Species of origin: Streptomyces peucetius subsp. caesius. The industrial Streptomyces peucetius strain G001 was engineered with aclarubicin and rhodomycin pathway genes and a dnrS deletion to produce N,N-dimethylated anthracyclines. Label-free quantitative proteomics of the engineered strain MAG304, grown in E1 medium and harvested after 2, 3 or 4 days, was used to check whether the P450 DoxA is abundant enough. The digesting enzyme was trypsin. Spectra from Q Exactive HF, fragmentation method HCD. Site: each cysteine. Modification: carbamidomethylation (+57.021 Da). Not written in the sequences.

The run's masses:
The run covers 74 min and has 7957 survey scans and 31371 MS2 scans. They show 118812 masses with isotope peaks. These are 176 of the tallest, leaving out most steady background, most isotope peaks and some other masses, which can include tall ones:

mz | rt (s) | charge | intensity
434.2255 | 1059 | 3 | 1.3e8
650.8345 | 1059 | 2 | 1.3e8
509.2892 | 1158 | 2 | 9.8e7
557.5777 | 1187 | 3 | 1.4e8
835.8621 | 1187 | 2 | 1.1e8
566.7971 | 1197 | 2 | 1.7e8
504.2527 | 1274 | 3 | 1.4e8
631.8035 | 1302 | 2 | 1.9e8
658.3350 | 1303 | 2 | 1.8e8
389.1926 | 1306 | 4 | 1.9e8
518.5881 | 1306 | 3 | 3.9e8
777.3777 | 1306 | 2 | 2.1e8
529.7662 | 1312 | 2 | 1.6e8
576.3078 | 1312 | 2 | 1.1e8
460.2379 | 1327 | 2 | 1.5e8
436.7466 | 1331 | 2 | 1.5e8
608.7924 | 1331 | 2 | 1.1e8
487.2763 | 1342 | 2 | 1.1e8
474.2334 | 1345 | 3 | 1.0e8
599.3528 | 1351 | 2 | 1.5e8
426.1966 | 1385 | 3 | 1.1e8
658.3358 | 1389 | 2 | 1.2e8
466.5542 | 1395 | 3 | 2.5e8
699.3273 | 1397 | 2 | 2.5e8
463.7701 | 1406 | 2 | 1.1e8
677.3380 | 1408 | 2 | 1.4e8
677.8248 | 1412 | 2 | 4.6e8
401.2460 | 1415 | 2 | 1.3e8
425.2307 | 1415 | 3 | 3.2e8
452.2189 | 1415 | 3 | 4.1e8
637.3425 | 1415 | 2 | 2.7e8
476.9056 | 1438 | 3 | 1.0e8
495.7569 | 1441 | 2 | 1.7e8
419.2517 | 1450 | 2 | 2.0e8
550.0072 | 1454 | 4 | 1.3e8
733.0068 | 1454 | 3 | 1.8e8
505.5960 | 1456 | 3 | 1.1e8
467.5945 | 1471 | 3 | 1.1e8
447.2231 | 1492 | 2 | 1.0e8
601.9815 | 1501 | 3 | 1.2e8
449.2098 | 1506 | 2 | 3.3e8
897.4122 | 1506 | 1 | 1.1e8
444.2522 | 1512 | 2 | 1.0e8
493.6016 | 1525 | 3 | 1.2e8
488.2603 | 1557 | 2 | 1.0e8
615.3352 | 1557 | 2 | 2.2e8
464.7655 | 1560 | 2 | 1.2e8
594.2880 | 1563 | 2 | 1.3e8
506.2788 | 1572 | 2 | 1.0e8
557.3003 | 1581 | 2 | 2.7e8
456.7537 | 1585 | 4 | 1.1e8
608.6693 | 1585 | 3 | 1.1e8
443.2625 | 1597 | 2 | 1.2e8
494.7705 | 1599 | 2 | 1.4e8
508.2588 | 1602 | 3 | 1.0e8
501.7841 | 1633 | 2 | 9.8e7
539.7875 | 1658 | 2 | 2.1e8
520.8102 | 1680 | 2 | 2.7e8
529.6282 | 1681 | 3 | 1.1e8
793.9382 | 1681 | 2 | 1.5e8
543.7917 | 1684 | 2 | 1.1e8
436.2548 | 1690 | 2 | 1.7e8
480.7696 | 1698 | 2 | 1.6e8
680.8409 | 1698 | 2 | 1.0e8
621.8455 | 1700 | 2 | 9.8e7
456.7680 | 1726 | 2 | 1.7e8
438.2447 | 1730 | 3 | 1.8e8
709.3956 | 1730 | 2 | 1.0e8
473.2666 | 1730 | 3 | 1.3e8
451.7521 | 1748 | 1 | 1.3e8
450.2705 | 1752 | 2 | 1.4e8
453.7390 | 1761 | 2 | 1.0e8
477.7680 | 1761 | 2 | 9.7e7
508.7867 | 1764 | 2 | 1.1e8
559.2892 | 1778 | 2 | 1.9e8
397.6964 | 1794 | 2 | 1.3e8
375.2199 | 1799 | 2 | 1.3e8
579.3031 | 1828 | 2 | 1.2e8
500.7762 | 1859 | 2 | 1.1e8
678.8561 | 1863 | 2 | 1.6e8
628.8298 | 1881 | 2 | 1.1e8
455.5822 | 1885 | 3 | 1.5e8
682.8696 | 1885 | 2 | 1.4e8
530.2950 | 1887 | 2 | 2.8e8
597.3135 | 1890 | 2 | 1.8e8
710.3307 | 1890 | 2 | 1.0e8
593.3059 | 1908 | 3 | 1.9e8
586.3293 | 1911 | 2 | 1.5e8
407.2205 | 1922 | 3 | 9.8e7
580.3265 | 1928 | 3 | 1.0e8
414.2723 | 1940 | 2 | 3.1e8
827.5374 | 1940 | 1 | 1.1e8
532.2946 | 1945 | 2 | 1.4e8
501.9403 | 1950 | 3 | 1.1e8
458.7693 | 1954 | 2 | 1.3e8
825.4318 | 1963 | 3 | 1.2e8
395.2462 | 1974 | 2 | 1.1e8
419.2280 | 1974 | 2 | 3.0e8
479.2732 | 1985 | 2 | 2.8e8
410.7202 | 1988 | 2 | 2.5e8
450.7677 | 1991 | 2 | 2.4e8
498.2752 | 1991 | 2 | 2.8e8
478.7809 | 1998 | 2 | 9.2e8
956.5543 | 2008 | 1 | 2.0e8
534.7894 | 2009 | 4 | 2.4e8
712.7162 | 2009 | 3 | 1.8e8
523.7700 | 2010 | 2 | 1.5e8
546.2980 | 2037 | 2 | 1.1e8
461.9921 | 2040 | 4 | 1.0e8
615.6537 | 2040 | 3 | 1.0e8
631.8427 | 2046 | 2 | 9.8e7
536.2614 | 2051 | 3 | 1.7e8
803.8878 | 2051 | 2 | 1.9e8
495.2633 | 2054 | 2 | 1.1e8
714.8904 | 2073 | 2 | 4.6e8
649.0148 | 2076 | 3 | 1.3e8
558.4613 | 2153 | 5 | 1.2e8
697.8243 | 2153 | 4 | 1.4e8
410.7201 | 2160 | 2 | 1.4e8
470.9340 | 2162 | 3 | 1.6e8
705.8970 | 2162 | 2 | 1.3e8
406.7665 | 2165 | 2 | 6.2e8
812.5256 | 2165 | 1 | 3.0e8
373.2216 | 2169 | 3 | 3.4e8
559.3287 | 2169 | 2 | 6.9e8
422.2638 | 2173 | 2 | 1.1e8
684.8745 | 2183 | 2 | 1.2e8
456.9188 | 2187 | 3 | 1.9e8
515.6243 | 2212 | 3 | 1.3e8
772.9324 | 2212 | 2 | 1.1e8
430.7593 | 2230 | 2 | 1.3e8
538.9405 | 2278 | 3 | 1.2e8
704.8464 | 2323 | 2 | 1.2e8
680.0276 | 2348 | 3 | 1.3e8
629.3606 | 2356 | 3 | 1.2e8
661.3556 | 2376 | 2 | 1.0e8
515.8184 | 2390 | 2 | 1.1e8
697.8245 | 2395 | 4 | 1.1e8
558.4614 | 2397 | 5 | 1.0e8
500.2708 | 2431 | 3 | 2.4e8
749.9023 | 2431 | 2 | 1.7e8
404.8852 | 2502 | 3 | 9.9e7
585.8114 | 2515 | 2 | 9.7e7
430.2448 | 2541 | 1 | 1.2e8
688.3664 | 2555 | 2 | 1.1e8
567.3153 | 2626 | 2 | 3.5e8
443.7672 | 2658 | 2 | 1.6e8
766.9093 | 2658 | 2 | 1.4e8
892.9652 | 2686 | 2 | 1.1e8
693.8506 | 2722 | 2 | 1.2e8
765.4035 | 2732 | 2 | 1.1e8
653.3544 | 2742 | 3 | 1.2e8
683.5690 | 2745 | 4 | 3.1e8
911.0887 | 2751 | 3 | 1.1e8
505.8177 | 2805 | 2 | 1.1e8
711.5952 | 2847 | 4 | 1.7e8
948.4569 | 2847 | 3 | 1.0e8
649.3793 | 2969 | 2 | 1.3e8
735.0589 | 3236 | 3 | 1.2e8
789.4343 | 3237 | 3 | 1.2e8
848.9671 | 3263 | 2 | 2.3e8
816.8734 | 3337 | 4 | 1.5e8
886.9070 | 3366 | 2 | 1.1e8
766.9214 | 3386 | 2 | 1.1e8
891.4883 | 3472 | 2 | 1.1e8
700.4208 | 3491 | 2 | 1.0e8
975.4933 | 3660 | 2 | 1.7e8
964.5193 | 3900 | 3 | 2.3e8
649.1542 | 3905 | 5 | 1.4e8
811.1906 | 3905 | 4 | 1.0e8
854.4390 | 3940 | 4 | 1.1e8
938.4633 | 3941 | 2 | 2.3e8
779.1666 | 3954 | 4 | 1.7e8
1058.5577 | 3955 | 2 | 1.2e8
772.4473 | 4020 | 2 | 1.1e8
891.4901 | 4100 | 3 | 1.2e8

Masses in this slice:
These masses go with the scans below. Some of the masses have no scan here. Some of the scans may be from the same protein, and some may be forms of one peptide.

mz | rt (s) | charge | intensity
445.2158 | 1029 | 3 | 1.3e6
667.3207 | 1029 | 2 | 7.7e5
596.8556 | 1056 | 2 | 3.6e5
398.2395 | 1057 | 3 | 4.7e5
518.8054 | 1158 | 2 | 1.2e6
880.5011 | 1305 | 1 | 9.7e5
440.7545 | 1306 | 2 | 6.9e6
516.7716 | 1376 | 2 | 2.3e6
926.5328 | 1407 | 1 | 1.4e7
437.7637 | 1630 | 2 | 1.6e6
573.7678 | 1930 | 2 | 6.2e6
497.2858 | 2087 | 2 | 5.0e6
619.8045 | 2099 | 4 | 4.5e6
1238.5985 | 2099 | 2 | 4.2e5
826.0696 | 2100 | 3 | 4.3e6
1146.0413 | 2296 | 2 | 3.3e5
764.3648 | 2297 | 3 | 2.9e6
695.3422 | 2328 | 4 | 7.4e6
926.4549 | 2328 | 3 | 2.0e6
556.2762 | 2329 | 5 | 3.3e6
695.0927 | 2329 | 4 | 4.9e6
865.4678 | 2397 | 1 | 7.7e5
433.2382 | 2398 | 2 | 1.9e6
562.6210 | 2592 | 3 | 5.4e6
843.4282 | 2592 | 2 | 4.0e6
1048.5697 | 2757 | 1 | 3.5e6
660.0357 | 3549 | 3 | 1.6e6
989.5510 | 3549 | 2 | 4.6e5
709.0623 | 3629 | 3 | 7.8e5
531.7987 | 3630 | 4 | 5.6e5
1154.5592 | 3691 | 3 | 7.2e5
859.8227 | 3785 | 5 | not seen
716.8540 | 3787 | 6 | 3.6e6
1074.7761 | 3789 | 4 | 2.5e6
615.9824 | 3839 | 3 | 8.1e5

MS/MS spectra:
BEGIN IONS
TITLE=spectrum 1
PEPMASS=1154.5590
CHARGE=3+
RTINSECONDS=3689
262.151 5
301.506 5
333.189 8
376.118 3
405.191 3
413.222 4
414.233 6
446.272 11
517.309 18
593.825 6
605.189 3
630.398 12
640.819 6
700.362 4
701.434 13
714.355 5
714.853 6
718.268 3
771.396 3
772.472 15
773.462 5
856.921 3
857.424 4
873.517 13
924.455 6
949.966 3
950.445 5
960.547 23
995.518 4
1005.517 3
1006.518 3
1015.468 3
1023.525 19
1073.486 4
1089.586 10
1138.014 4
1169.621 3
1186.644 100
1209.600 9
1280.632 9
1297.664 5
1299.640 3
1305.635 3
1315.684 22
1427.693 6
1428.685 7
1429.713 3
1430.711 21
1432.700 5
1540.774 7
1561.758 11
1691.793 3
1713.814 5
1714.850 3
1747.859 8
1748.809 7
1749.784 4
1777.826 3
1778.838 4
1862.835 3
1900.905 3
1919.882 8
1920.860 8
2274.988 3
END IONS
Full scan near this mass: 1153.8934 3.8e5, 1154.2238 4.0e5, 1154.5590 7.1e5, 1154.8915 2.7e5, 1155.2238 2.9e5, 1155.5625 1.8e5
Putative peptide: GIKDTANSHVWAFLGDGEMDEPESTAALALASR with an M+2 precursor, 99%
Peak labels:
- y2, 262.15
- y3, 333.19
- y4, 446.27
- y5, 517.31
- y6, 630.40
- y7, 701.43
- y8, 772.47
- y9, 873.52
- y10, 960.55
- y11, 1089.59
- y12, 1186.64
- y12++, 593.83
- y13, 1315.68
- y14, 1430.71
- y15, 1561.76
- y18, 1862.84
- y19, 1919.88
- b4, 414.23
- b7, 700.36
- b9, 924.46
- b10, 1023.53
- b11, 1209.60
- b12, 1280.63
- b12++, 640.82
- b13, 1427.69
- b13++, 714.36
- b14, 1540.77
- b16++, 856.92
- b18++, 949.97
- b19++, 1015.47
- y12-NH3, 1169.62
- y13-H2O, 1297.66
- y27-H2O++, 1428.69
- b10-H2O, 1005.52
- int. EMD, 376.12
- int. WAF, 405.19
- b13++ iso1, 714.85
- b16++ iso1, 857.42
- b10-H2O iso1, 1006.52

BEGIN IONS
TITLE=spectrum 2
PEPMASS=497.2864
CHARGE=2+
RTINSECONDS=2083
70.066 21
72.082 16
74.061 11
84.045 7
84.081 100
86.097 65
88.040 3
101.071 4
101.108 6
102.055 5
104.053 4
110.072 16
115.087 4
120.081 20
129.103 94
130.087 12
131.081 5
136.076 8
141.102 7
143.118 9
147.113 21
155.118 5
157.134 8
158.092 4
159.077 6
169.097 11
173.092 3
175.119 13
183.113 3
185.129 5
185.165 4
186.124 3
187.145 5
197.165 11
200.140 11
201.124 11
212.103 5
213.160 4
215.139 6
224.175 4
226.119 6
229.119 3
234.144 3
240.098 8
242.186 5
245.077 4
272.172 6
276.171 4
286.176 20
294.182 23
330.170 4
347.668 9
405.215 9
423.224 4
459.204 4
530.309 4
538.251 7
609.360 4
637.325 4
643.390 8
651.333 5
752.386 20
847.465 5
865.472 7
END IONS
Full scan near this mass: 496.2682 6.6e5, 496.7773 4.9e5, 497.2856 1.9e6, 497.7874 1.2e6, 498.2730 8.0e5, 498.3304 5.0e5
Putative peptide: KLTIDEFK, 99%
Peak labels:
- y1, 147.11
- y2, 294.18
- y3, 423.22
- y4, 538.25
- y5, 651.33
- y6, 752.39
- y7, 865.47
- b2, 242.19
- b5++, 286.18
- b7, 847.47
- y1-H2O, 129.10
- y1-NH3, 130.09
- y2-H2O, 276.17
- y3-H2O, 405.22
- b2-H2O, 224.18
- a1, 101.11
- imm T, 74.06
- imm E-H2O, 84.05
- imm K-NH3, 84.08
- imm L/I, 86.10
- imm D, 88.04
- imm E, 102.06
- imm F, 120.08

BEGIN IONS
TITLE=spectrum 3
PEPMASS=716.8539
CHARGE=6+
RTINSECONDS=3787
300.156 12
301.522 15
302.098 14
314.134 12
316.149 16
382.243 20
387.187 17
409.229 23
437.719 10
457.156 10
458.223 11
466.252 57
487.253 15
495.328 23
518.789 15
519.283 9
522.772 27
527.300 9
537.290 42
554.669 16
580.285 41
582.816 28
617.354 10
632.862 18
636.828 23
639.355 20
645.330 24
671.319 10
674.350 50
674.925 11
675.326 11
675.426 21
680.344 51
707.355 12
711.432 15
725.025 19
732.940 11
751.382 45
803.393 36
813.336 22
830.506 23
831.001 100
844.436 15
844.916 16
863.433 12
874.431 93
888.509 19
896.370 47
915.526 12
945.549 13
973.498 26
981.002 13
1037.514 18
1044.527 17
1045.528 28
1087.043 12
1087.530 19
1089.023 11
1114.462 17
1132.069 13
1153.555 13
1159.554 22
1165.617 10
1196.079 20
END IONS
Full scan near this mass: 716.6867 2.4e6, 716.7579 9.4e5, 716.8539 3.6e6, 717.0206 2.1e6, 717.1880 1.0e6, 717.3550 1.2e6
Putative peptide: TDPVGKLPSELDQLPDRDAEETAEWAASLDAVAEHAGPHR with an M+2 precursor, 90%
Peak labels:
- y3, 409.23
- y4, 466.25
- y5, 537.29
- y6, 674.35
- y7, 803.39
- y8, 874.43
- y8++, 437.72
- y9, 973.50
- y9++, 487.25
- y10, 1044.53
- y10++, 522.77
- y11, 1159.55
- y11++, 580.29
- y12++, 636.83
- y13++, 680.34
- y15++, 751.38
- b3, 314.13
- b21++, 1153.56
- y14-NH3++, 707.36
- b16-H2O++, 844.44
- b16-NH3++, 844.92
- int. LDA, 300.16
- int. SLD, 316.15
- int. PVGK, 382.24
- int. ASLD, 387.19
- int. PVGKL, 495.33
- y10 iso1, 1045.53

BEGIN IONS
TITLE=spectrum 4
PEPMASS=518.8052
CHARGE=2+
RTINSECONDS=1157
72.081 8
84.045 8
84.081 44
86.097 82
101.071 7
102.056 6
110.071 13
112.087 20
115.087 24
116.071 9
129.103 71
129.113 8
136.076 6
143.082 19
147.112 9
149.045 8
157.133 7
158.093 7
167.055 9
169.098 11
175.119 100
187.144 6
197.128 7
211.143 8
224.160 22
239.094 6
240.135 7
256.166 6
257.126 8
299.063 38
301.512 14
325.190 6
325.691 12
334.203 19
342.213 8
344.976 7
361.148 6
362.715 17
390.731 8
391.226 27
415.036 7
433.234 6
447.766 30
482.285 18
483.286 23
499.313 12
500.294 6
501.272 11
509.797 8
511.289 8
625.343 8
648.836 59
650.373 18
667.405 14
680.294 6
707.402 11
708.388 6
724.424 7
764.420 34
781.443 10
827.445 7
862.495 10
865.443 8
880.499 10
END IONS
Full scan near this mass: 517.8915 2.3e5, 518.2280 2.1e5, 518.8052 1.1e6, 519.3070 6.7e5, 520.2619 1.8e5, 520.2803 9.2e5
Putative peptide: AALGGPAPARR, 98%
Peak labels:
- y1, 175.12
- y4, 499.31
- y6, 667.41
- y6++, 334.20
- y7, 724.42
- y7++, 362.72
- y8, 781.44
- y8++, 391.23
- y9++, 447.77
- y10++, 483.29
- b2, 143.08
- b3, 256.17
- b10, 862.50
- y1-NH3, 158.09
- y4-NH3, 482.29
- y6-NH3, 650.37
- y6-NH3++, 325.69
- y7-NH3, 707.40
- y8-NH3, 764.42
- a2, 115.09
- p-H2O++, 509.80
- int. PA, 169.10
- int. APA, 240.14
- int. LGGP, 325.19
- imm L/I, 86.10
- imm R-NH3, 112.09
- imm R, 129.11

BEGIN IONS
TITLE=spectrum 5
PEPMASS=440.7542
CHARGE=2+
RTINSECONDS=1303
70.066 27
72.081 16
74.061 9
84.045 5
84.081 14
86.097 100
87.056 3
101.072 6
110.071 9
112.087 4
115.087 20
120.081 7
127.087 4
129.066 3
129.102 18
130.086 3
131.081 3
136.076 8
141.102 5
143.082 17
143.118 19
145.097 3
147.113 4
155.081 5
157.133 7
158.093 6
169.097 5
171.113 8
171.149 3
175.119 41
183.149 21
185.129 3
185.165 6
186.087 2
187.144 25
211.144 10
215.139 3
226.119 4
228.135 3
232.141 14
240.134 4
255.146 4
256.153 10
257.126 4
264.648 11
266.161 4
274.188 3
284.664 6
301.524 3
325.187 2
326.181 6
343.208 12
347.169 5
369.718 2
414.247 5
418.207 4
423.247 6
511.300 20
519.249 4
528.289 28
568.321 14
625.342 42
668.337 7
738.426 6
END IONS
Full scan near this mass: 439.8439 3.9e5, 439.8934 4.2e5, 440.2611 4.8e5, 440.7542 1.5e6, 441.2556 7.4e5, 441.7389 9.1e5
Compared with scan 4, this peptide measures about 156.10 Da lighter. Shared peaks include that scan's b2 and y1. Shifted by that mass, divided by the ion's charge: that scan's y4 to 343.21 (y3 here), y6 to 511.30 (y5 here), y6++ to 256.15 (y5++ here), y7 to 568.32 (y6 here), y7++ to 284.66 (y6++ here).
Putative peptide: AALGGPAPAR, 99%
Peak labels:
- y1, 175.12
- y3, 343.21
- y4, 414.25
- y5, 511.30
- y5++, 256.15
- y6, 568.32
- y6++, 284.66
- y7, 625.34
- y8, 738.43
- y8++, 369.72
- b2, 143.08
- y1-NH3, 158.09
- y3-NH3, 326.18
- a2, 115.09
- int. GP-CO, 127.09
- int. PA-CO, 141.10
- int. LG-CO, 143.12
- int. GP, 155.08
- int. AL-CO, 157.13
- int. PA, 169.10
- int. LG, 171.11
- int. AL, 185.13
- int. GPA, 226.12
- int. LGG, 228.14
- int. APA, 240.13
- int. LGGP, 325.19
- imm P, 70.07
- imm L/I, 86.10
- imm R-NH3, 112.09

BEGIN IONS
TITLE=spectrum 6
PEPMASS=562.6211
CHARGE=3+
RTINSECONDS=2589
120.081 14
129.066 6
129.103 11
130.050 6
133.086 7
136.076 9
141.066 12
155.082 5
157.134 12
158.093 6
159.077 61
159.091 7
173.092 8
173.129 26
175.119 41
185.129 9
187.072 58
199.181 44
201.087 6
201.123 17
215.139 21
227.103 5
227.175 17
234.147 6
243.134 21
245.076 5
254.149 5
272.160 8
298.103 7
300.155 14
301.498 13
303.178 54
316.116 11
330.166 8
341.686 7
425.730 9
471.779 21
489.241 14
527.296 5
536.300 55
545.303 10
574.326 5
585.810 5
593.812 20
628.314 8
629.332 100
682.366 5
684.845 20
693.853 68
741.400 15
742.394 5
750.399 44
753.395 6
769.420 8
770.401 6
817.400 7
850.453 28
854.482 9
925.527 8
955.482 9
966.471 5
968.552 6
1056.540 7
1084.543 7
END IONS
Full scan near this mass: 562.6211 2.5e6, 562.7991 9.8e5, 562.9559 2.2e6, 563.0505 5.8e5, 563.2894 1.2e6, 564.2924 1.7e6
Putative peptide: DALEADEALLRGEQR, 99%
Peak labels:
- y1, 175.12
- y2, 303.18
- y4, 489.24
- y8++, 471.78
- y9++, 536.30
- y10++, 593.81
- y11++, 629.33
- y12++, 693.85
- y13++, 750.40
- b2, 187.07
- b3, 300.16
- y1-NH3, 158.09
- y5-NH3, 628.31
- y6-NH3, 741.40
- y7-NH3, 854.48
- y8-NH3, 925.53
- y9-H2O++, 527.30
- y12-H2O++, 684.85
- a2, 159.08
- a3, 272.16
- int. AL-CO, 157.13
- int. EA-CO, 173.09
- int. AL, 185.13
- int. LL-CO, 199.18
- int. EA, 201.09
- int. LE-CO, 215.14
- int. LL, 227.18
- int. LE, 243.13
- int. DE, 245.08
- int. EAD-H2O, 298.10
- int. EAD, 316.12

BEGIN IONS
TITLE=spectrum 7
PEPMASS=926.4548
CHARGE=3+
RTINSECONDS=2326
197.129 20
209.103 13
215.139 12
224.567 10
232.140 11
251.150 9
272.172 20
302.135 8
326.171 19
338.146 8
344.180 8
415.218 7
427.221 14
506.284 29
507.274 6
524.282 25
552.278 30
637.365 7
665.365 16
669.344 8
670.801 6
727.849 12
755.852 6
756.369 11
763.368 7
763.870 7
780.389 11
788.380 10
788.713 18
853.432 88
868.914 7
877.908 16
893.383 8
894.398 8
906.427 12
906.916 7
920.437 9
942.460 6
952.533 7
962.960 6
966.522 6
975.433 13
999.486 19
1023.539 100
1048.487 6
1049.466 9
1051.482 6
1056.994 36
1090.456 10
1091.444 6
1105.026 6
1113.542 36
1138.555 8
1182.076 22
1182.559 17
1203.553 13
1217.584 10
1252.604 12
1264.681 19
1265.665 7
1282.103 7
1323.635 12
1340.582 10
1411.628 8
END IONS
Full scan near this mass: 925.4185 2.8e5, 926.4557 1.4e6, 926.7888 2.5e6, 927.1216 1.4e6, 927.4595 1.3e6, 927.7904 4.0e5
Putative peptide: LTEAHLDNFRQEAGGN(+0.98)GLPSYPHPR, 99%
Peak labels:
- y2, 272.17
- y4, 506.28
- y5, 669.34
- y6, 756.37
- y7, 853.43
- y7++, 427.22
- y8, 966.52
- y9, 1023.54
- y10, 1138.56
- y12, 1252.60
- y13, 1323.64
- y16++, 868.91
- y17++, 942.46
- y18++, 999.49
- y19++, 1056.99
- y20++, 1113.54
- y21++, 1182.08
- y22++, 1217.58
- y23++, 1282.10
- b2, 215.14
- b3, 344.18
- b4, 415.22
- b5, 552.28
- b6, 665.37
- b7, 780.39
- b12++, 727.85
- b13++, 763.37
- b16++, 877.91
- b17++, 906.43
- b18++, 962.96
- y19-NH3++, 1048.49
- y20-NH3++, 1105.03
- b2-H2O, 197.13
- b3-H2O, 326.17
- a5, 524.28
- a6, 637.37
- p-H2O+++, 920.44
- int. AH, 209.10
- int. HL, 251.15
- int. TEA, 302.14
- int. EAH, 338.15
- b13++ iso1, 763.87

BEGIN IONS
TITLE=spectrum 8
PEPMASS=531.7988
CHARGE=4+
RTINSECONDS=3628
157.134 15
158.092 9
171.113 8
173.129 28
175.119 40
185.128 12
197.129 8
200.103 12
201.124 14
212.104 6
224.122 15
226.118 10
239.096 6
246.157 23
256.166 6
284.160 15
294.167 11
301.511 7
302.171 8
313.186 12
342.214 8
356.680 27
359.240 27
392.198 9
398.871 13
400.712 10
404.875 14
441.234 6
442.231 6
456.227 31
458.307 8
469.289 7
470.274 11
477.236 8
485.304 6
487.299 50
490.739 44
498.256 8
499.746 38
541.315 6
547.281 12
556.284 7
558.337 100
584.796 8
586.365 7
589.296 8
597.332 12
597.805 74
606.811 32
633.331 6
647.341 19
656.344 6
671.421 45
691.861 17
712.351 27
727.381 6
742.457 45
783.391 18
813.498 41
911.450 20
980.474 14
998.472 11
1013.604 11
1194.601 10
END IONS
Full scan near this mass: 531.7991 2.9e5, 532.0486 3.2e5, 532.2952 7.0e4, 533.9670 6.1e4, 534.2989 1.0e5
Putative peptide: RHFGVDAQSITVAALAQLAR, 99%
Peak labels:
- y1, 175.12
- y2, 246.16
- y3, 359.24
- y4, 487.30
- y5, 558.34
- y6, 671.42
- y7, 742.46
- y8, 813.50
- y10, 1013.60
- b2, 294.17
- b3, 441.23
- b4, 498.26
- b5, 597.33
- b6, 712.35
- b6++, 356.68
- b7, 783.39
- b7++, 392.20
- b8, 911.45
- b8++, 456.23
- b9, 998.47
- b9++, 499.75
- b10++, 556.28
- b11++, 606.81
- b11+++, 404.88
- b12++, 656.34
- b13++, 691.86
- b14++, 727.38
- y1-NH3, 158.09
- y3-NH3, 342.21
- y4-H2O, 469.29
- y4-NH3, 470.27
- y5-NH3, 541.32
- b9-H2O, 980.47
- b9-H2O++, 490.74
- b10-H2O++, 547.28
- b11-H2O, 1194.60
- b11-H2O++, 597.81
- b12-H2O++, 647.34
- int. AL-CO, 157.13
- int. VA, 171.11
- int. SI-CO, 173.13
- int. AL, 185.13
- int. AQ, 200.10
- int. SI, 201.12
- int. AAL, 256.17
- int. SIT-H2O, 284.16
- int. SIT, 302.17
- int. LAQ, 313.19

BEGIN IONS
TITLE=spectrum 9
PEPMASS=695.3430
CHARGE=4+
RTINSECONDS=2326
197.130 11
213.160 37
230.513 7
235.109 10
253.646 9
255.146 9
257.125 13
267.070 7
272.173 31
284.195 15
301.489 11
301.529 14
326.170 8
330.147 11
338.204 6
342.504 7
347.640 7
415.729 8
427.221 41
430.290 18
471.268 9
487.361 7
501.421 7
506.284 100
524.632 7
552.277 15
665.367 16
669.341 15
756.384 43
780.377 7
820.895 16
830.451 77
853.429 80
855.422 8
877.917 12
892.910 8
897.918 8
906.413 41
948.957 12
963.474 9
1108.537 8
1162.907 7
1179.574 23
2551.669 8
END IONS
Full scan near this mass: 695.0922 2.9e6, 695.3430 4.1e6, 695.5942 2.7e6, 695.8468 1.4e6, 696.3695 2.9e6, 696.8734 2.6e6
Putative peptide: LTEAHLDN(+0.98)FRQEAGGNGLPSYPHPR with an M+1 precursor, 45%; LTEAHLDNFRQEAGGN(+0.98)GLPSYPHPR with an M+1 precursor, 25%; LTEAHLDNFRQ(+0.98)EAGGNGLPSYPHPR with an M+1 precursor, 20%
Peak labels for the first candidate:
- y2, 272.17
- y4, 506.28
- y4++, 253.65
- y5, 669.34
- y6, 756.38
- y7, 853.43
- y7++, 427.22
- b5, 552.28
- b6, 665.37
- b7, 780.38
- b15++, 820.90
- b16++, 877.92
- b17++, 906.41
- y2-NH3, 255.15
- b2-H2O, 197.13
- b3-H2O, 326.17
- b17-NH3++, 897.92

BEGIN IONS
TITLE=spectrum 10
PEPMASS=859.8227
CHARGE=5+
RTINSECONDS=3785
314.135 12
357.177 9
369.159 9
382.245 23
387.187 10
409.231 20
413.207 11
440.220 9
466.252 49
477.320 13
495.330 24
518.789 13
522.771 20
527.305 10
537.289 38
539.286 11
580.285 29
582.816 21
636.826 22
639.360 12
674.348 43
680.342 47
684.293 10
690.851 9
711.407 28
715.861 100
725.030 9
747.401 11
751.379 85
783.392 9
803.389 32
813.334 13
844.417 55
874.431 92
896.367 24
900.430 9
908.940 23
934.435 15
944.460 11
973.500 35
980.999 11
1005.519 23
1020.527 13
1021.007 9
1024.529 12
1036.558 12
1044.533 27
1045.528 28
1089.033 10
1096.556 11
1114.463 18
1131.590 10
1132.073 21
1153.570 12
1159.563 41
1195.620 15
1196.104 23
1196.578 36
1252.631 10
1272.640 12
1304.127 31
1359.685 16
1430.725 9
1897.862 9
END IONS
Putative peptide: TDPVGKLPSELDQLPDRDAEETAEWAASLDAVAEHAGPHR with an M+1 precursor, 99%
Peak labels:
- y3, 409.23
- y4, 466.25
- y5, 537.29
- y6, 674.35
- y7, 803.39
- y8, 874.43
- y9, 973.50
- y10, 1044.53
- y10++, 522.77
- y11, 1159.56
- y11++, 580.29
- y11+++, 387.19
- y12, 1272.64
- y12++, 636.83
- y13, 1359.69
- y13++, 680.34
- y14, 1430.73
- y14++, 715.86
- y15++, 751.38
- y16++, 844.42
- y17++, 908.94
- y18++, 944.46
- y26+++, 934.44
- b3, 314.14
- b4, 413.21
- b7, 711.41
- b10, 1024.53
- b12, 1252.63
- b13++, 690.85
- b14++, 747.40
- b20++, 1089.03
- b21++, 1153.57
- b24++, 1304.13
- y17-NH3++, 900.43
- int. LDQ, 357.18
- int. PVGK, 382.25
- int. PVGKL, 495.33
- int. PDRDAE, 684.29
- y10 iso1, 1045.53

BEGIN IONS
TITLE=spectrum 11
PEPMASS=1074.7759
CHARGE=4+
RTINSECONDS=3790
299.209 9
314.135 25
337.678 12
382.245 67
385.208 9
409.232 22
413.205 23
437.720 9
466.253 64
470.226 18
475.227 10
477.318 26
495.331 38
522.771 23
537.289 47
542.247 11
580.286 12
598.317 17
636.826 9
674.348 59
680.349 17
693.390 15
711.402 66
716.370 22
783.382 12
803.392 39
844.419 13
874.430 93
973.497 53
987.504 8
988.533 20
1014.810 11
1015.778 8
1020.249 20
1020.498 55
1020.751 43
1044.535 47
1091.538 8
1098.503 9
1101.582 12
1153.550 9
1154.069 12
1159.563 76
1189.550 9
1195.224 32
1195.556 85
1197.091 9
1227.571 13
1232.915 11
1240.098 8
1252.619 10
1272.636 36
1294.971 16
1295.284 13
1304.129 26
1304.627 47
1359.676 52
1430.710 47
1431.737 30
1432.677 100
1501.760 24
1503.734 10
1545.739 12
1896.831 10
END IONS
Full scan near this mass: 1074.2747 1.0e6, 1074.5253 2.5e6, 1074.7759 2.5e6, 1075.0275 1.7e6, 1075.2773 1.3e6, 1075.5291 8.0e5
Putative peptide: TDPVGKLPSELDQLPDRDAEETAEWAASLDAVAEHAGPHR with an M+2 precursor, 98%
Peak labels:
- y3, 409.23
- y4, 466.25
- y5, 537.29
- y6, 674.35
- y6++, 337.68
- y7, 803.39
- y8, 874.43
- y8++, 437.72
- y9, 973.50
- y10, 1044.54
- y10++, 522.77
- y11, 1159.56
- y11++, 580.29
- y12, 1272.64
- y12++, 636.83
- y13, 1359.68
- y13++, 680.35
- y14, 1430.71
- y15, 1501.76
- y16++, 844.42
- y28+++, 1014.81
- y33+++, 1195.22
- y34+++, 1232.92
- y38++++, 1020.25
- b3, 314.14
- b4, 413.21
- b5, 470.23
- b6, 598.32
- b7, 711.40
- b21++, 1153.55
- b24++, 1304.13
- b26++, 1432.68
- b7-H2O, 693.39
- b22-NH3++, 1195.56
- a4, 385.21
- int. GKL, 299.21
- int. PVGK, 382.25
- int. PVGKL, 495.33
- int. PSELD, 542.25
- y38++++ iso1, 1020.50
- y38++++ iso2, 1020.75
- b24++ iso1, 1304.63

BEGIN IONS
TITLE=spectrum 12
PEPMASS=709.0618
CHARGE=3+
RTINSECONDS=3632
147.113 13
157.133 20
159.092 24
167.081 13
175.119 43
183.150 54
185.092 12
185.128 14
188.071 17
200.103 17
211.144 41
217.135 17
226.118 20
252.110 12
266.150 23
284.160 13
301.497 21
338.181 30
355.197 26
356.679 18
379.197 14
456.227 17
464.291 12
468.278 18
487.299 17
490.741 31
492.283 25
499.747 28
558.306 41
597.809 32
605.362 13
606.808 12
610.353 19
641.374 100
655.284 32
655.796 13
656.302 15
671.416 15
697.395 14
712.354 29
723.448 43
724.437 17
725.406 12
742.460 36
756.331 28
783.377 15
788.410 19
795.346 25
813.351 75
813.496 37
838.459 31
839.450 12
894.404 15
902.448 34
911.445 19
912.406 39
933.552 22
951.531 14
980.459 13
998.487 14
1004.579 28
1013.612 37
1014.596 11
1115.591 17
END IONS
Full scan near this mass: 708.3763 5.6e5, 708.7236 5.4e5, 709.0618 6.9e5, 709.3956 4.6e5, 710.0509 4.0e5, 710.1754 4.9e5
Putative peptide: RHFGVDAQSITVAALAQLAR with an M+1 precursor, 99%
Peak labels:
- y1, 175.12
- y4, 487.30
- y6, 671.42
- y7, 742.46
- y8, 813.50
- y10, 1013.61
- b6, 712.35
- b6++, 356.68
- b7, 783.38
- b8, 911.45
- b8++, 456.23
- b9, 998.49
- b9++, 499.75
- b11++, 606.81
- b9-H2O, 980.46
- b9-H2O++, 490.74
- b11-H2O++, 597.81

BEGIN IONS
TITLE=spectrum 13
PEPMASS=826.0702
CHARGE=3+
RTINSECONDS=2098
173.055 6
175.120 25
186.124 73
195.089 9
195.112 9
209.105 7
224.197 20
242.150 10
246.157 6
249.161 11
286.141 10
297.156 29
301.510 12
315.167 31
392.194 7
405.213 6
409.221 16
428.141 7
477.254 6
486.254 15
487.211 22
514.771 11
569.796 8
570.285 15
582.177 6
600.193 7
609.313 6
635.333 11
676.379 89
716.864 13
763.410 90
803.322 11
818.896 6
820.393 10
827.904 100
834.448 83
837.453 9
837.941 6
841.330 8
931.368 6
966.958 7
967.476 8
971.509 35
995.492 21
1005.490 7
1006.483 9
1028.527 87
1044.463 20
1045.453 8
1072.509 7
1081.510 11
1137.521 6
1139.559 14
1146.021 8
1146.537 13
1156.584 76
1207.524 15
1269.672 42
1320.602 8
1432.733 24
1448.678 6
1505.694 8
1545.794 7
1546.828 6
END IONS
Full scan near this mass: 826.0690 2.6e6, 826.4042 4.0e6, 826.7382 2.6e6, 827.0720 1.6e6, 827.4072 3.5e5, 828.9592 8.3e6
Putative peptide: GKEGDGSGDQLYIQGHASPGIYAR, 99%
Peak labels:
- y1, 175.12
- y2, 246.16
- y3, 409.22
- y6, 676.38
- y7, 763.41
- y8, 834.45
- y9, 971.51
- y9++, 486.25
- y10, 1028.53
- y10++, 514.77
- y11, 1156.58
- y12, 1269.67
- y12++, 635.33
- y13, 1432.73
- y13++, 716.86
- y14, 1545.79
- y15++, 837.45
- y19++, 995.49
- y21++, 1081.51
- y22++, 1146.02
- b2, 186.12
- b3, 315.17
- b5, 487.21
- b9, 803.32
- b10, 931.37
- b11, 1044.46
- b12, 1207.52
- b13, 1320.60
- b14, 1448.68
- b15, 1505.69
- y3-NH3, 392.19
- y9-H2O++, 477.25
- y11-NH3, 1139.56
- y11-H2O++, 569.80
- y11-NH3++, 570.29
- y21-H2O++, 1072.51
- y22-NH3++, 1137.52
- b3-H2O, 297.16
- p-NH3+++, 820.39
- int. GD, 173.06
- int. GH, 195.09
- int. HA, 209.11
- int. QL, 242.15
- int. QLY, 405.21

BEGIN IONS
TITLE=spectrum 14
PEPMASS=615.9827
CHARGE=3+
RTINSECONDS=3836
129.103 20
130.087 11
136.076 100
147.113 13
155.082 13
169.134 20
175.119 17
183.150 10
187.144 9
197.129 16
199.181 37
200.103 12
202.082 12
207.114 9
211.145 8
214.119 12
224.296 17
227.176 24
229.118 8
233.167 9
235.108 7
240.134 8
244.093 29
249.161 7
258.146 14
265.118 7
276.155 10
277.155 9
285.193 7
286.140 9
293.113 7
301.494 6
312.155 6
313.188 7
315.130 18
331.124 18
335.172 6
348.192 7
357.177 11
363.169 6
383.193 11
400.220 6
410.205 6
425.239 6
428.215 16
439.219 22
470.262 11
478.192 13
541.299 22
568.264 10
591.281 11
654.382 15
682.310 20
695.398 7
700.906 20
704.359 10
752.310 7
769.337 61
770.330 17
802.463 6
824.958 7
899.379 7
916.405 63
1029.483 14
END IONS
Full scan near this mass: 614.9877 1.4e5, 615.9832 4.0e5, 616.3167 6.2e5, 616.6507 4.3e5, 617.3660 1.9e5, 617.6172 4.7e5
Putative peptide: ILLDGAAYLFSNEYEK, 99%
Peak labels:
- y1, 147.11
- y2, 276.16
- y3, 439.22
- y4, 568.26
- y5, 682.31
- y6, 769.34
- y7, 916.41
- y8, 1029.48
- b2, 227.18
- b7, 654.38
- y1-H2O, 129.10
- y1-NH3, 130.09
- y2-H2O, 258.15
- y6-NH3, 752.31
- y7-NH3, 899.38
- a2, 199.18
- int. GAA, 200.10
- int. SN, 202.08
- int. AY-CO, 207.11
- int. LD, 229.12
- int. AY, 235.11
- int. NE, 244.09
- int. YL-CO, 249.16
- int. EY-CO, 265.12
- int. YL, 277.16
- int. LDG, 286.14
- int. EY, 293.11
- int. DGAA, 315.13
- int. SNE, 331.12
- int. AYL, 348.19
- int. LDGA, 357.18
- int. GAAY, 363.17
- int. FSNE, 478.19
- imm Y, 136.08

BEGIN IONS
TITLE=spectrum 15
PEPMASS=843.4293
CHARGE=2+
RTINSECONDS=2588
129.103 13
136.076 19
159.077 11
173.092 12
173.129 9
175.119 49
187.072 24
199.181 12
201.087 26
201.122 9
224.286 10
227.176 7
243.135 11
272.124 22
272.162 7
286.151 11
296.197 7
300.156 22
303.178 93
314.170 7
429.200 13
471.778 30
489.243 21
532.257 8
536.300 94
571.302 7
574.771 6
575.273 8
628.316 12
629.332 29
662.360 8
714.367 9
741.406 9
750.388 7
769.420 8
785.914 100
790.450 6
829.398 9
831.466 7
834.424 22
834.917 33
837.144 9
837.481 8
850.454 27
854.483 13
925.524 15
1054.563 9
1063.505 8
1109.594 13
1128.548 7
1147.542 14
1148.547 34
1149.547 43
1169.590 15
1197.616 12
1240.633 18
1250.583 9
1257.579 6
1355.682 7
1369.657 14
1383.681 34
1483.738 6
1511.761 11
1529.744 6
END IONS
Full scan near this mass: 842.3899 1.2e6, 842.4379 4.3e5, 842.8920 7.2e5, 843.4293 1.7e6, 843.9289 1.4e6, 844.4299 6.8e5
Same neutral mass as scan 6, in a different charge state and at about the same time. Shared peaks include that scan's b2, b3, y1, y2, y4, y8++, y9++ and y11++.
Putative peptide: DALEADEALLRGEQR, 99%
Peak labels:
- y1, 175.12
- y2, 303.18
- y4, 489.24
- y8++, 471.78
- y9++, 536.30
- y11++, 629.33
- y14++, 785.91
- b2, 187.07
- b3, 300.16
- b4, 429.20
- b11, 1197.62
- b13, 1383.68
- y2-NH3, 286.15
- y5-NH3, 628.32
- y6-NH3, 741.41
- y7-NH3, 854.48
- y8-NH3, 925.52
- y9-NH3, 1054.56
- y10-NH3, 1169.59
- y11-NH3, 1240.63
- a2, 159.08
- a3, 272.16
- a13, 1355.68
- p-H2O++, 834.42
- p-NH3++, 834.92
- int. EA-CO, 173.09
- int. LL-CO, 199.18
- int. EA, 201.09
- int. LL, 227.18
- int. LE, 243.14
- int. ALE, 314.17

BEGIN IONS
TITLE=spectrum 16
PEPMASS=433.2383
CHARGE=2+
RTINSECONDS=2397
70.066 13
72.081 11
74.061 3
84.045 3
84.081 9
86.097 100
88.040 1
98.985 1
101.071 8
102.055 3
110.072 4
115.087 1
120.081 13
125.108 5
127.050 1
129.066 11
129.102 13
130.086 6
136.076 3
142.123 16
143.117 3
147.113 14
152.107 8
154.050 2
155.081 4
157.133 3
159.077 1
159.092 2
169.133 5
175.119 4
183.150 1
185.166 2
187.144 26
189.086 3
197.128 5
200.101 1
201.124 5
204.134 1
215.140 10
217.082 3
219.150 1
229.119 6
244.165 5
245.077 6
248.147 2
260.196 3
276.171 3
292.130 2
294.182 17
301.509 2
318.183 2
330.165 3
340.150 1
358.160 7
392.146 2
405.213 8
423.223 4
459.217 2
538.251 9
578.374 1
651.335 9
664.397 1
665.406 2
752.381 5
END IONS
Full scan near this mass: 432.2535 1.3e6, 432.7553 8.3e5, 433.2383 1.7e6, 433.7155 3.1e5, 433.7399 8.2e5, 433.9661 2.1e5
Relative to scan 2, this peptide measures about 128.10 Da lighter. Shared peaks include that scan's y1, y2, y3, y4, y5 and y6.
Putative peptide: LTIDEFK, 99%
Peak labels:
- y1, 147.11
- y2, 294.18
- y3, 423.22
- y4, 538.25
- y5, 651.34
- y6, 752.38
- b2, 215.14
- y1-H2O, 129.10
- y1-NH3, 130.09
- y2-H2O, 276.17
- y3-H2O, 405.21
- b2-H2O, 197.13
- a2, 187.14
- int. ID-CO, 201.12
- int. DE-CO, 217.08
- int. ID, 229.12
- int. DE, 245.08
- int. TID, 330.17
- int. IDE-H2O, 340.15
- int. IDE, 358.16
- int. DEF, 392.15
- imm T, 74.06
- imm E-H2O, 84.05
- imm K-NH3, 84.08
- imm L/I, 86.10
- imm D, 88.04
- imm E, 102.06
- imm F, 120.08

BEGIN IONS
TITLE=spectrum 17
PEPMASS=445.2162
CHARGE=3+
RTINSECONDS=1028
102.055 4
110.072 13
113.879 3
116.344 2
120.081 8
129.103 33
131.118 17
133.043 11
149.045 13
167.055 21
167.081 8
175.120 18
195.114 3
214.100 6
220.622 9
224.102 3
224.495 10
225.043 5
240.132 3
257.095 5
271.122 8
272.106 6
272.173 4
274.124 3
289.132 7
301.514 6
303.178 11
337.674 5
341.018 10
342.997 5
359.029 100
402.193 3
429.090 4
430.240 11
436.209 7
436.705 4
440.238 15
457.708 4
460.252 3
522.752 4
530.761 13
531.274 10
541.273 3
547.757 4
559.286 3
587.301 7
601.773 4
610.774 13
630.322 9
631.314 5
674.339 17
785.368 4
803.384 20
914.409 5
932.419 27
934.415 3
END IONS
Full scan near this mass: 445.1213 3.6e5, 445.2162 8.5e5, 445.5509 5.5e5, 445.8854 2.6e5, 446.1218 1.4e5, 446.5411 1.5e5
Putative peptide: ICKEESFHQR, 99%
Peak labels:
- y1, 175.12
- y2, 303.18
- y3, 440.24
- y3++, 220.62
- y4, 587.30
- y5, 674.34
- y5++, 337.67
- y6, 803.38
- y6++, 402.19
- y7, 932.42
- y8++, 530.76
- y9++, 610.77
- b2, 274.12
- y6-H2O, 785.37
- y7-H2O, 914.41
- y7-H2O++, 457.71
- y9-H2O++, 601.77
- imm E, 102.06
- imm H, 110.07
- imm F, 120.08
- imm C(cam), 133.04

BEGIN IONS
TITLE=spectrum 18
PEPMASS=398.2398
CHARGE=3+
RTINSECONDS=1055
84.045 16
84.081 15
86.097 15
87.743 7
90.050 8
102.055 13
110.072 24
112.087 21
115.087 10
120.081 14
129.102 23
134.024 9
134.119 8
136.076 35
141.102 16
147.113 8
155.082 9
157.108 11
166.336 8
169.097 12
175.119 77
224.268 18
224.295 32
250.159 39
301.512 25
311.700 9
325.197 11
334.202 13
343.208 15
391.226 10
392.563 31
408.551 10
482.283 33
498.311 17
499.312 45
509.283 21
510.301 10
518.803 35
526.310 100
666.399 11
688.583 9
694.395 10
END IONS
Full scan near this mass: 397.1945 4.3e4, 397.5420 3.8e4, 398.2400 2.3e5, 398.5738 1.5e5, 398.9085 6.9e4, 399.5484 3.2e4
Compared with scan 4, this peptide measures about 156.10 Da heavier. The peaks in common include scan 4's y1, y4, y6++ and y8++.
Putative peptide: RAALGGPAPARR, 90%
Peak labels:
- y1, 175.12
- y4, 499.31
- y4++, 250.16
- y6++, 334.20
- y8++, 391.23
- y11++, 518.80
- b6, 526.31
- b8, 694.40
- y1-H2O, 157.11
- y4-NH3, 482.28
- b6-NH3, 509.28
- p-NH3+++, 392.56
- int. PA-CO, 141.10
- int. GP, 155.08
- int. PA, 169.10
- int. PAR, 325.20
- imm L/I, 86.10
- imm R-NH3, 112.09

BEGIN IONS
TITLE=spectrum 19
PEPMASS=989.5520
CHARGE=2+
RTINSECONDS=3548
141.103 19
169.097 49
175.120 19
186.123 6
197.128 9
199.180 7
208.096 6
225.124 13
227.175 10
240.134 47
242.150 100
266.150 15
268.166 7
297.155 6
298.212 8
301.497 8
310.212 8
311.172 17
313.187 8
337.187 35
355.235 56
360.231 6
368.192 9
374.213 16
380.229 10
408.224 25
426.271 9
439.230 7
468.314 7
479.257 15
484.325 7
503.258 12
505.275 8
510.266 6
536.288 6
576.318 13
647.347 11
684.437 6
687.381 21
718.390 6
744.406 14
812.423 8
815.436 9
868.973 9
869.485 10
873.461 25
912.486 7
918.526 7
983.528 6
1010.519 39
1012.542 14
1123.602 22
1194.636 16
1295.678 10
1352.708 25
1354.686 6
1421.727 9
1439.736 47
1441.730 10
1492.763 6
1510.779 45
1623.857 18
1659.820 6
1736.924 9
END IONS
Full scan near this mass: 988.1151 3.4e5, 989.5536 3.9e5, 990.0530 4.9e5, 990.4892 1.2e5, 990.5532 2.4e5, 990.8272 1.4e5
Putative peptide: LQLLASGTAIHWALEAQR, 99%
Peak labels:
- y1, 175.12
- y3, 374.21
- y4, 503.26
- y6, 687.38
- y7, 873.46
- y8, 1010.52
- y9, 1123.60
- y10, 1194.64
- y11, 1295.68
- y12, 1352.71
- y13, 1439.74
- y14, 1510.78
- y15, 1623.86
- y15++, 812.42
- y16, 1736.92
- y16++, 868.97
- b2, 242.15
- b3, 355.24
- b4, 468.31
- y13-H2O, 1421.73
- y14-H2O, 1492.76
- b2-NH3, 225.12
- int. LL-CO, 199.18
- int. LL, 227.18
- int. LLA, 298.21
- int. QLLA, 426.27

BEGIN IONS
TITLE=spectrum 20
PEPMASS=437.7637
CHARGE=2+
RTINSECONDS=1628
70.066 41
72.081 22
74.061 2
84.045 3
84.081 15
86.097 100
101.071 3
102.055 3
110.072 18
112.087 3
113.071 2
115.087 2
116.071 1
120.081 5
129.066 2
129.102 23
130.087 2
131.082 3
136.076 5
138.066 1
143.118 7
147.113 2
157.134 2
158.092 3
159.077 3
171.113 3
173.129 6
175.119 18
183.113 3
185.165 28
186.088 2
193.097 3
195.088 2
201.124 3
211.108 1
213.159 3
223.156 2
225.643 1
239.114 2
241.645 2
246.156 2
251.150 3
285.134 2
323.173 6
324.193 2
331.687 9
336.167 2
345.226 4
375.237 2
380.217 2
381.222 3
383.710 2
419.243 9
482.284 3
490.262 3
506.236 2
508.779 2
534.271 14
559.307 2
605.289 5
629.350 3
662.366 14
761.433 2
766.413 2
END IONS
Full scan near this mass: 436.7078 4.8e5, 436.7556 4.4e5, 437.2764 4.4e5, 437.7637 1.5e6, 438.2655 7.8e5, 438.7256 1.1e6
Putative peptide: LVKDLMR, 95%
Peak labels:
- y1, 175.12
- y3, 419.24
- y4, 534.27
- y5, 662.37
- y5++, 331.69
- y6, 761.43
- y6++, 381.22
- b2, 213.16
- y1-NH3, 158.09
- y5-NH3++, 323.17
- a2, 185.17
- imm V, 72.08
- imm K-NH3, 84.08
- imm L/I, 86.10
- imm R-NH3, 112.09

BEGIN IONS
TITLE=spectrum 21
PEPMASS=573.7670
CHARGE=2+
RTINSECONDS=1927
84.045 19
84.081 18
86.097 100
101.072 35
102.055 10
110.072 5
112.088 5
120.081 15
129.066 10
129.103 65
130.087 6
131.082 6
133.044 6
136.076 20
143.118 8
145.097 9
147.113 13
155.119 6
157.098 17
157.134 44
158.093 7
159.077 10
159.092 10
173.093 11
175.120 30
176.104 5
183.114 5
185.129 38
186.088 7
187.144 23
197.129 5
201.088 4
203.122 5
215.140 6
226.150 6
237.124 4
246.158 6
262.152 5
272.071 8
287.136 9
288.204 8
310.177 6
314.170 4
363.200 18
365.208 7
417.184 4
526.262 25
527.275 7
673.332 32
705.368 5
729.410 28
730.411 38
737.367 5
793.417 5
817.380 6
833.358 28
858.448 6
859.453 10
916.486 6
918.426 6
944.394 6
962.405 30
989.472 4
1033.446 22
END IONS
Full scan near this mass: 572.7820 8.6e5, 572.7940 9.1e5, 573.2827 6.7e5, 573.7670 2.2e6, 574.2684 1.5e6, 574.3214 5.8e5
Putative peptide: IAECFYTSR, 99%
Peak labels:
- y1, 175.12
- y2, 262.15
- y3, 363.20
- y4, 526.26
- y5, 673.33
- y6, 833.36
- y6++, 417.18
- y7, 962.41
- y8, 1033.45
- b2, 185.13
- b3, 314.17
- y1-NH3, 158.09
- y7-H2O, 944.39
- a2, 157.13
- int. AE-CO, 173.09
- int. AE, 201.09
- imm E-H2O, 84.05
- imm L/I, 86.10
- imm E, 102.06
- imm R-NH3, 112.09
- imm F, 120.08
- imm C(cam), 133.04
- imm Y, 136.08

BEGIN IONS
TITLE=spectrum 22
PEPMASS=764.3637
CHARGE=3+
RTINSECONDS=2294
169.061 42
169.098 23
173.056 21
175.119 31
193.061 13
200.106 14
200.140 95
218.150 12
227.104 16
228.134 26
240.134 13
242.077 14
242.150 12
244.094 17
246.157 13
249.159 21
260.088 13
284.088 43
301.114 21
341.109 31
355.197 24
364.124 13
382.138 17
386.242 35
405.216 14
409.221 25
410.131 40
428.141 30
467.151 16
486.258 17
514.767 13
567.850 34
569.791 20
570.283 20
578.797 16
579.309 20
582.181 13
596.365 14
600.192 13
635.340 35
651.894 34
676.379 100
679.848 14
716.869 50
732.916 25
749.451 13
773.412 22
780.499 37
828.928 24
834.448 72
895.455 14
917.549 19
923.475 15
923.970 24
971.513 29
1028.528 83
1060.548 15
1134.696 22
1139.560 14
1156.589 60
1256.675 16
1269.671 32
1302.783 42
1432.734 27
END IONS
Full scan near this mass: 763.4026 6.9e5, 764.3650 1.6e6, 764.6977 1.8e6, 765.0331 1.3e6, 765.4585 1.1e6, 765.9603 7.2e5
Against scan 13, the neutral mass is about 185.12 Da lighter. The peaks in common include that scan's y9++, y10, y10++, y11, y12, y12++, y13 and y13++.
Putative peptide: EGDGSGDQLYIQGHASPGIYAR, 99%
Peak labels:
- y1, 175.12
- y2, 246.16
- y3, 409.22
- y6, 676.38
- y8, 834.45
- y9, 971.51
- y9++, 486.26
- y10, 1028.53
- y10++, 514.77
- y11, 1156.59
- y11++, 578.80
- y12, 1269.67
- y12++, 635.34
- y13, 1432.73
- y13++, 716.87
- y14++, 773.41
- y17++, 923.48
- y11-NH3, 1139.56
- y11-H2O++, 569.79
- y11-NH3++, 570.28
- y15-NH3++, 828.93
- b2-H2O, 169.06
- b3-H2O, 284.09
- b4-H2O, 341.11
- b5-H2O, 428.14
- b7-H2O, 600.19
- int. GD, 173.06
- int. DGS-H2O, 242.08
- int. QL, 242.15
- int. DQ, 244.09
- int. DGS, 260.09
- int. GDQ, 301.11
- int. SPGI, 355.20
- int. QLY, 405.22
- y17++ iso1, 923.97

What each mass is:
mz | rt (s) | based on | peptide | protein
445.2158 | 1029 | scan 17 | ICKEESFHQR | -
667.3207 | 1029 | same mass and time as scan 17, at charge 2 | ICKEESFHQR | -
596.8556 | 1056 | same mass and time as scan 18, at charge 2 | RAALGGPAPARR | aceE
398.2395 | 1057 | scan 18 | RAALGGPAPARR | aceE
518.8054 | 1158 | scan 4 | AALGGPAPARR | aceE
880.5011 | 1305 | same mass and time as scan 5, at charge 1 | AALGGPAPAR | aceE
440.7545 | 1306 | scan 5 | AALGGPAPAR | aceE
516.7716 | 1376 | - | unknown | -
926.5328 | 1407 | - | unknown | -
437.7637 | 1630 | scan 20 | LVKDLMR | aceE
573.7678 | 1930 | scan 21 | IAECFYTSR | aceE
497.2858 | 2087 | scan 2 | KLTIDEFK | aceE
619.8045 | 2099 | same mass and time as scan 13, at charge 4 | GKEGDGSGDQLYIQGHASPGIYAR | aceE
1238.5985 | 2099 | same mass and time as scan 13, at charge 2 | GKEGDGSGDQLYIQGHASPGIYAR | aceE
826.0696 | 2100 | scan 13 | GKEGDGSGDQLYIQGHASPGIYAR | aceE
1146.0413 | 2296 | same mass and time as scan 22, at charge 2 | EGDGSGDQLYIQGHASPGIYAR | aceE
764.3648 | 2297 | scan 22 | EGDGSGDQLYIQGHASPGIYAR | aceE
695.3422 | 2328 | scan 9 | LTEAHLDN(+0.98)FRQEAGGNGLPSYPHPR with an M+1 precursor (uncertain) | aceE
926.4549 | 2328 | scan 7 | LTEAHLDNFRQEAGGN(+0.98)GLPSYPHPR | aceE
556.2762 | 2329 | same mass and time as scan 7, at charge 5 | LTEAHLDNFRQEAGGN(+0.98)GLPSYPHPR | aceE
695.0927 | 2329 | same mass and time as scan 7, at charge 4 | LTEAHLDNFRQEAGGN(+0.98)GLPSYPHPR | aceE
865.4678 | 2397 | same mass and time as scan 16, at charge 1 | LTIDEFK | aceE
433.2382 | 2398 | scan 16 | LTIDEFK | aceE
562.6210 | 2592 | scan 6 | DALEADEALLRGEQR | aceE
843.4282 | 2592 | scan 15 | DALEADEALLRGEQR | aceE
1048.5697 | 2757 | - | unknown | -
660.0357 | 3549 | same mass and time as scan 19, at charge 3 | LQLLASGTAIHWALEAQR | aceE
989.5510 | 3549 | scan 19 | LQLLASGTAIHWALEAQR | aceE
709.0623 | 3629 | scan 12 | RHFGVDAQSITVAALAQLAR with an M+1 precursor | aceE
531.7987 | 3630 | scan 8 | RHFGVDAQSITVAALAQLAR | aceE
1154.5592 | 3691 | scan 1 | GIKDTANSHVWAFLGDGEMDEPESTAALALASR with an M+2 precursor | aceE
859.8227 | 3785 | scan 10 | TDPVGKLPSELDQLPDRDAEETAEWAASLDAVAEHAGPHR with an M+1 precursor | aceE
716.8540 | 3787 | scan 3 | TDPVGKLPSELDQLPDRDAEETAEWAASLDAVAEHAGPHR with an M+2 precursor | aceE
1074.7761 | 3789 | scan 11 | TDPVGKLPSELDQLPDRDAEETAEWAASLDAVAEHAGPHR with an M+2 precursor | aceE
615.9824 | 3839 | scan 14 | ILLDGAAYLFSNEYEK | -

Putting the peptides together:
- Scans 1, 2, 3, 4, 5, 6, 7, 8, 9, 10, 11, 12, 13, 15, 16, 18, 19, 20, 21 and 22: 15 peptides of Pyruvate dehydrogenase E1 component (aceE, A0ABY6I4F2). These scans cover residues 2-41, 134-157, 164-188, 222-254, 363-371, 421-428, 467-478, 514-520, 741-758, 782-796 and 852-871 of its 889 residues.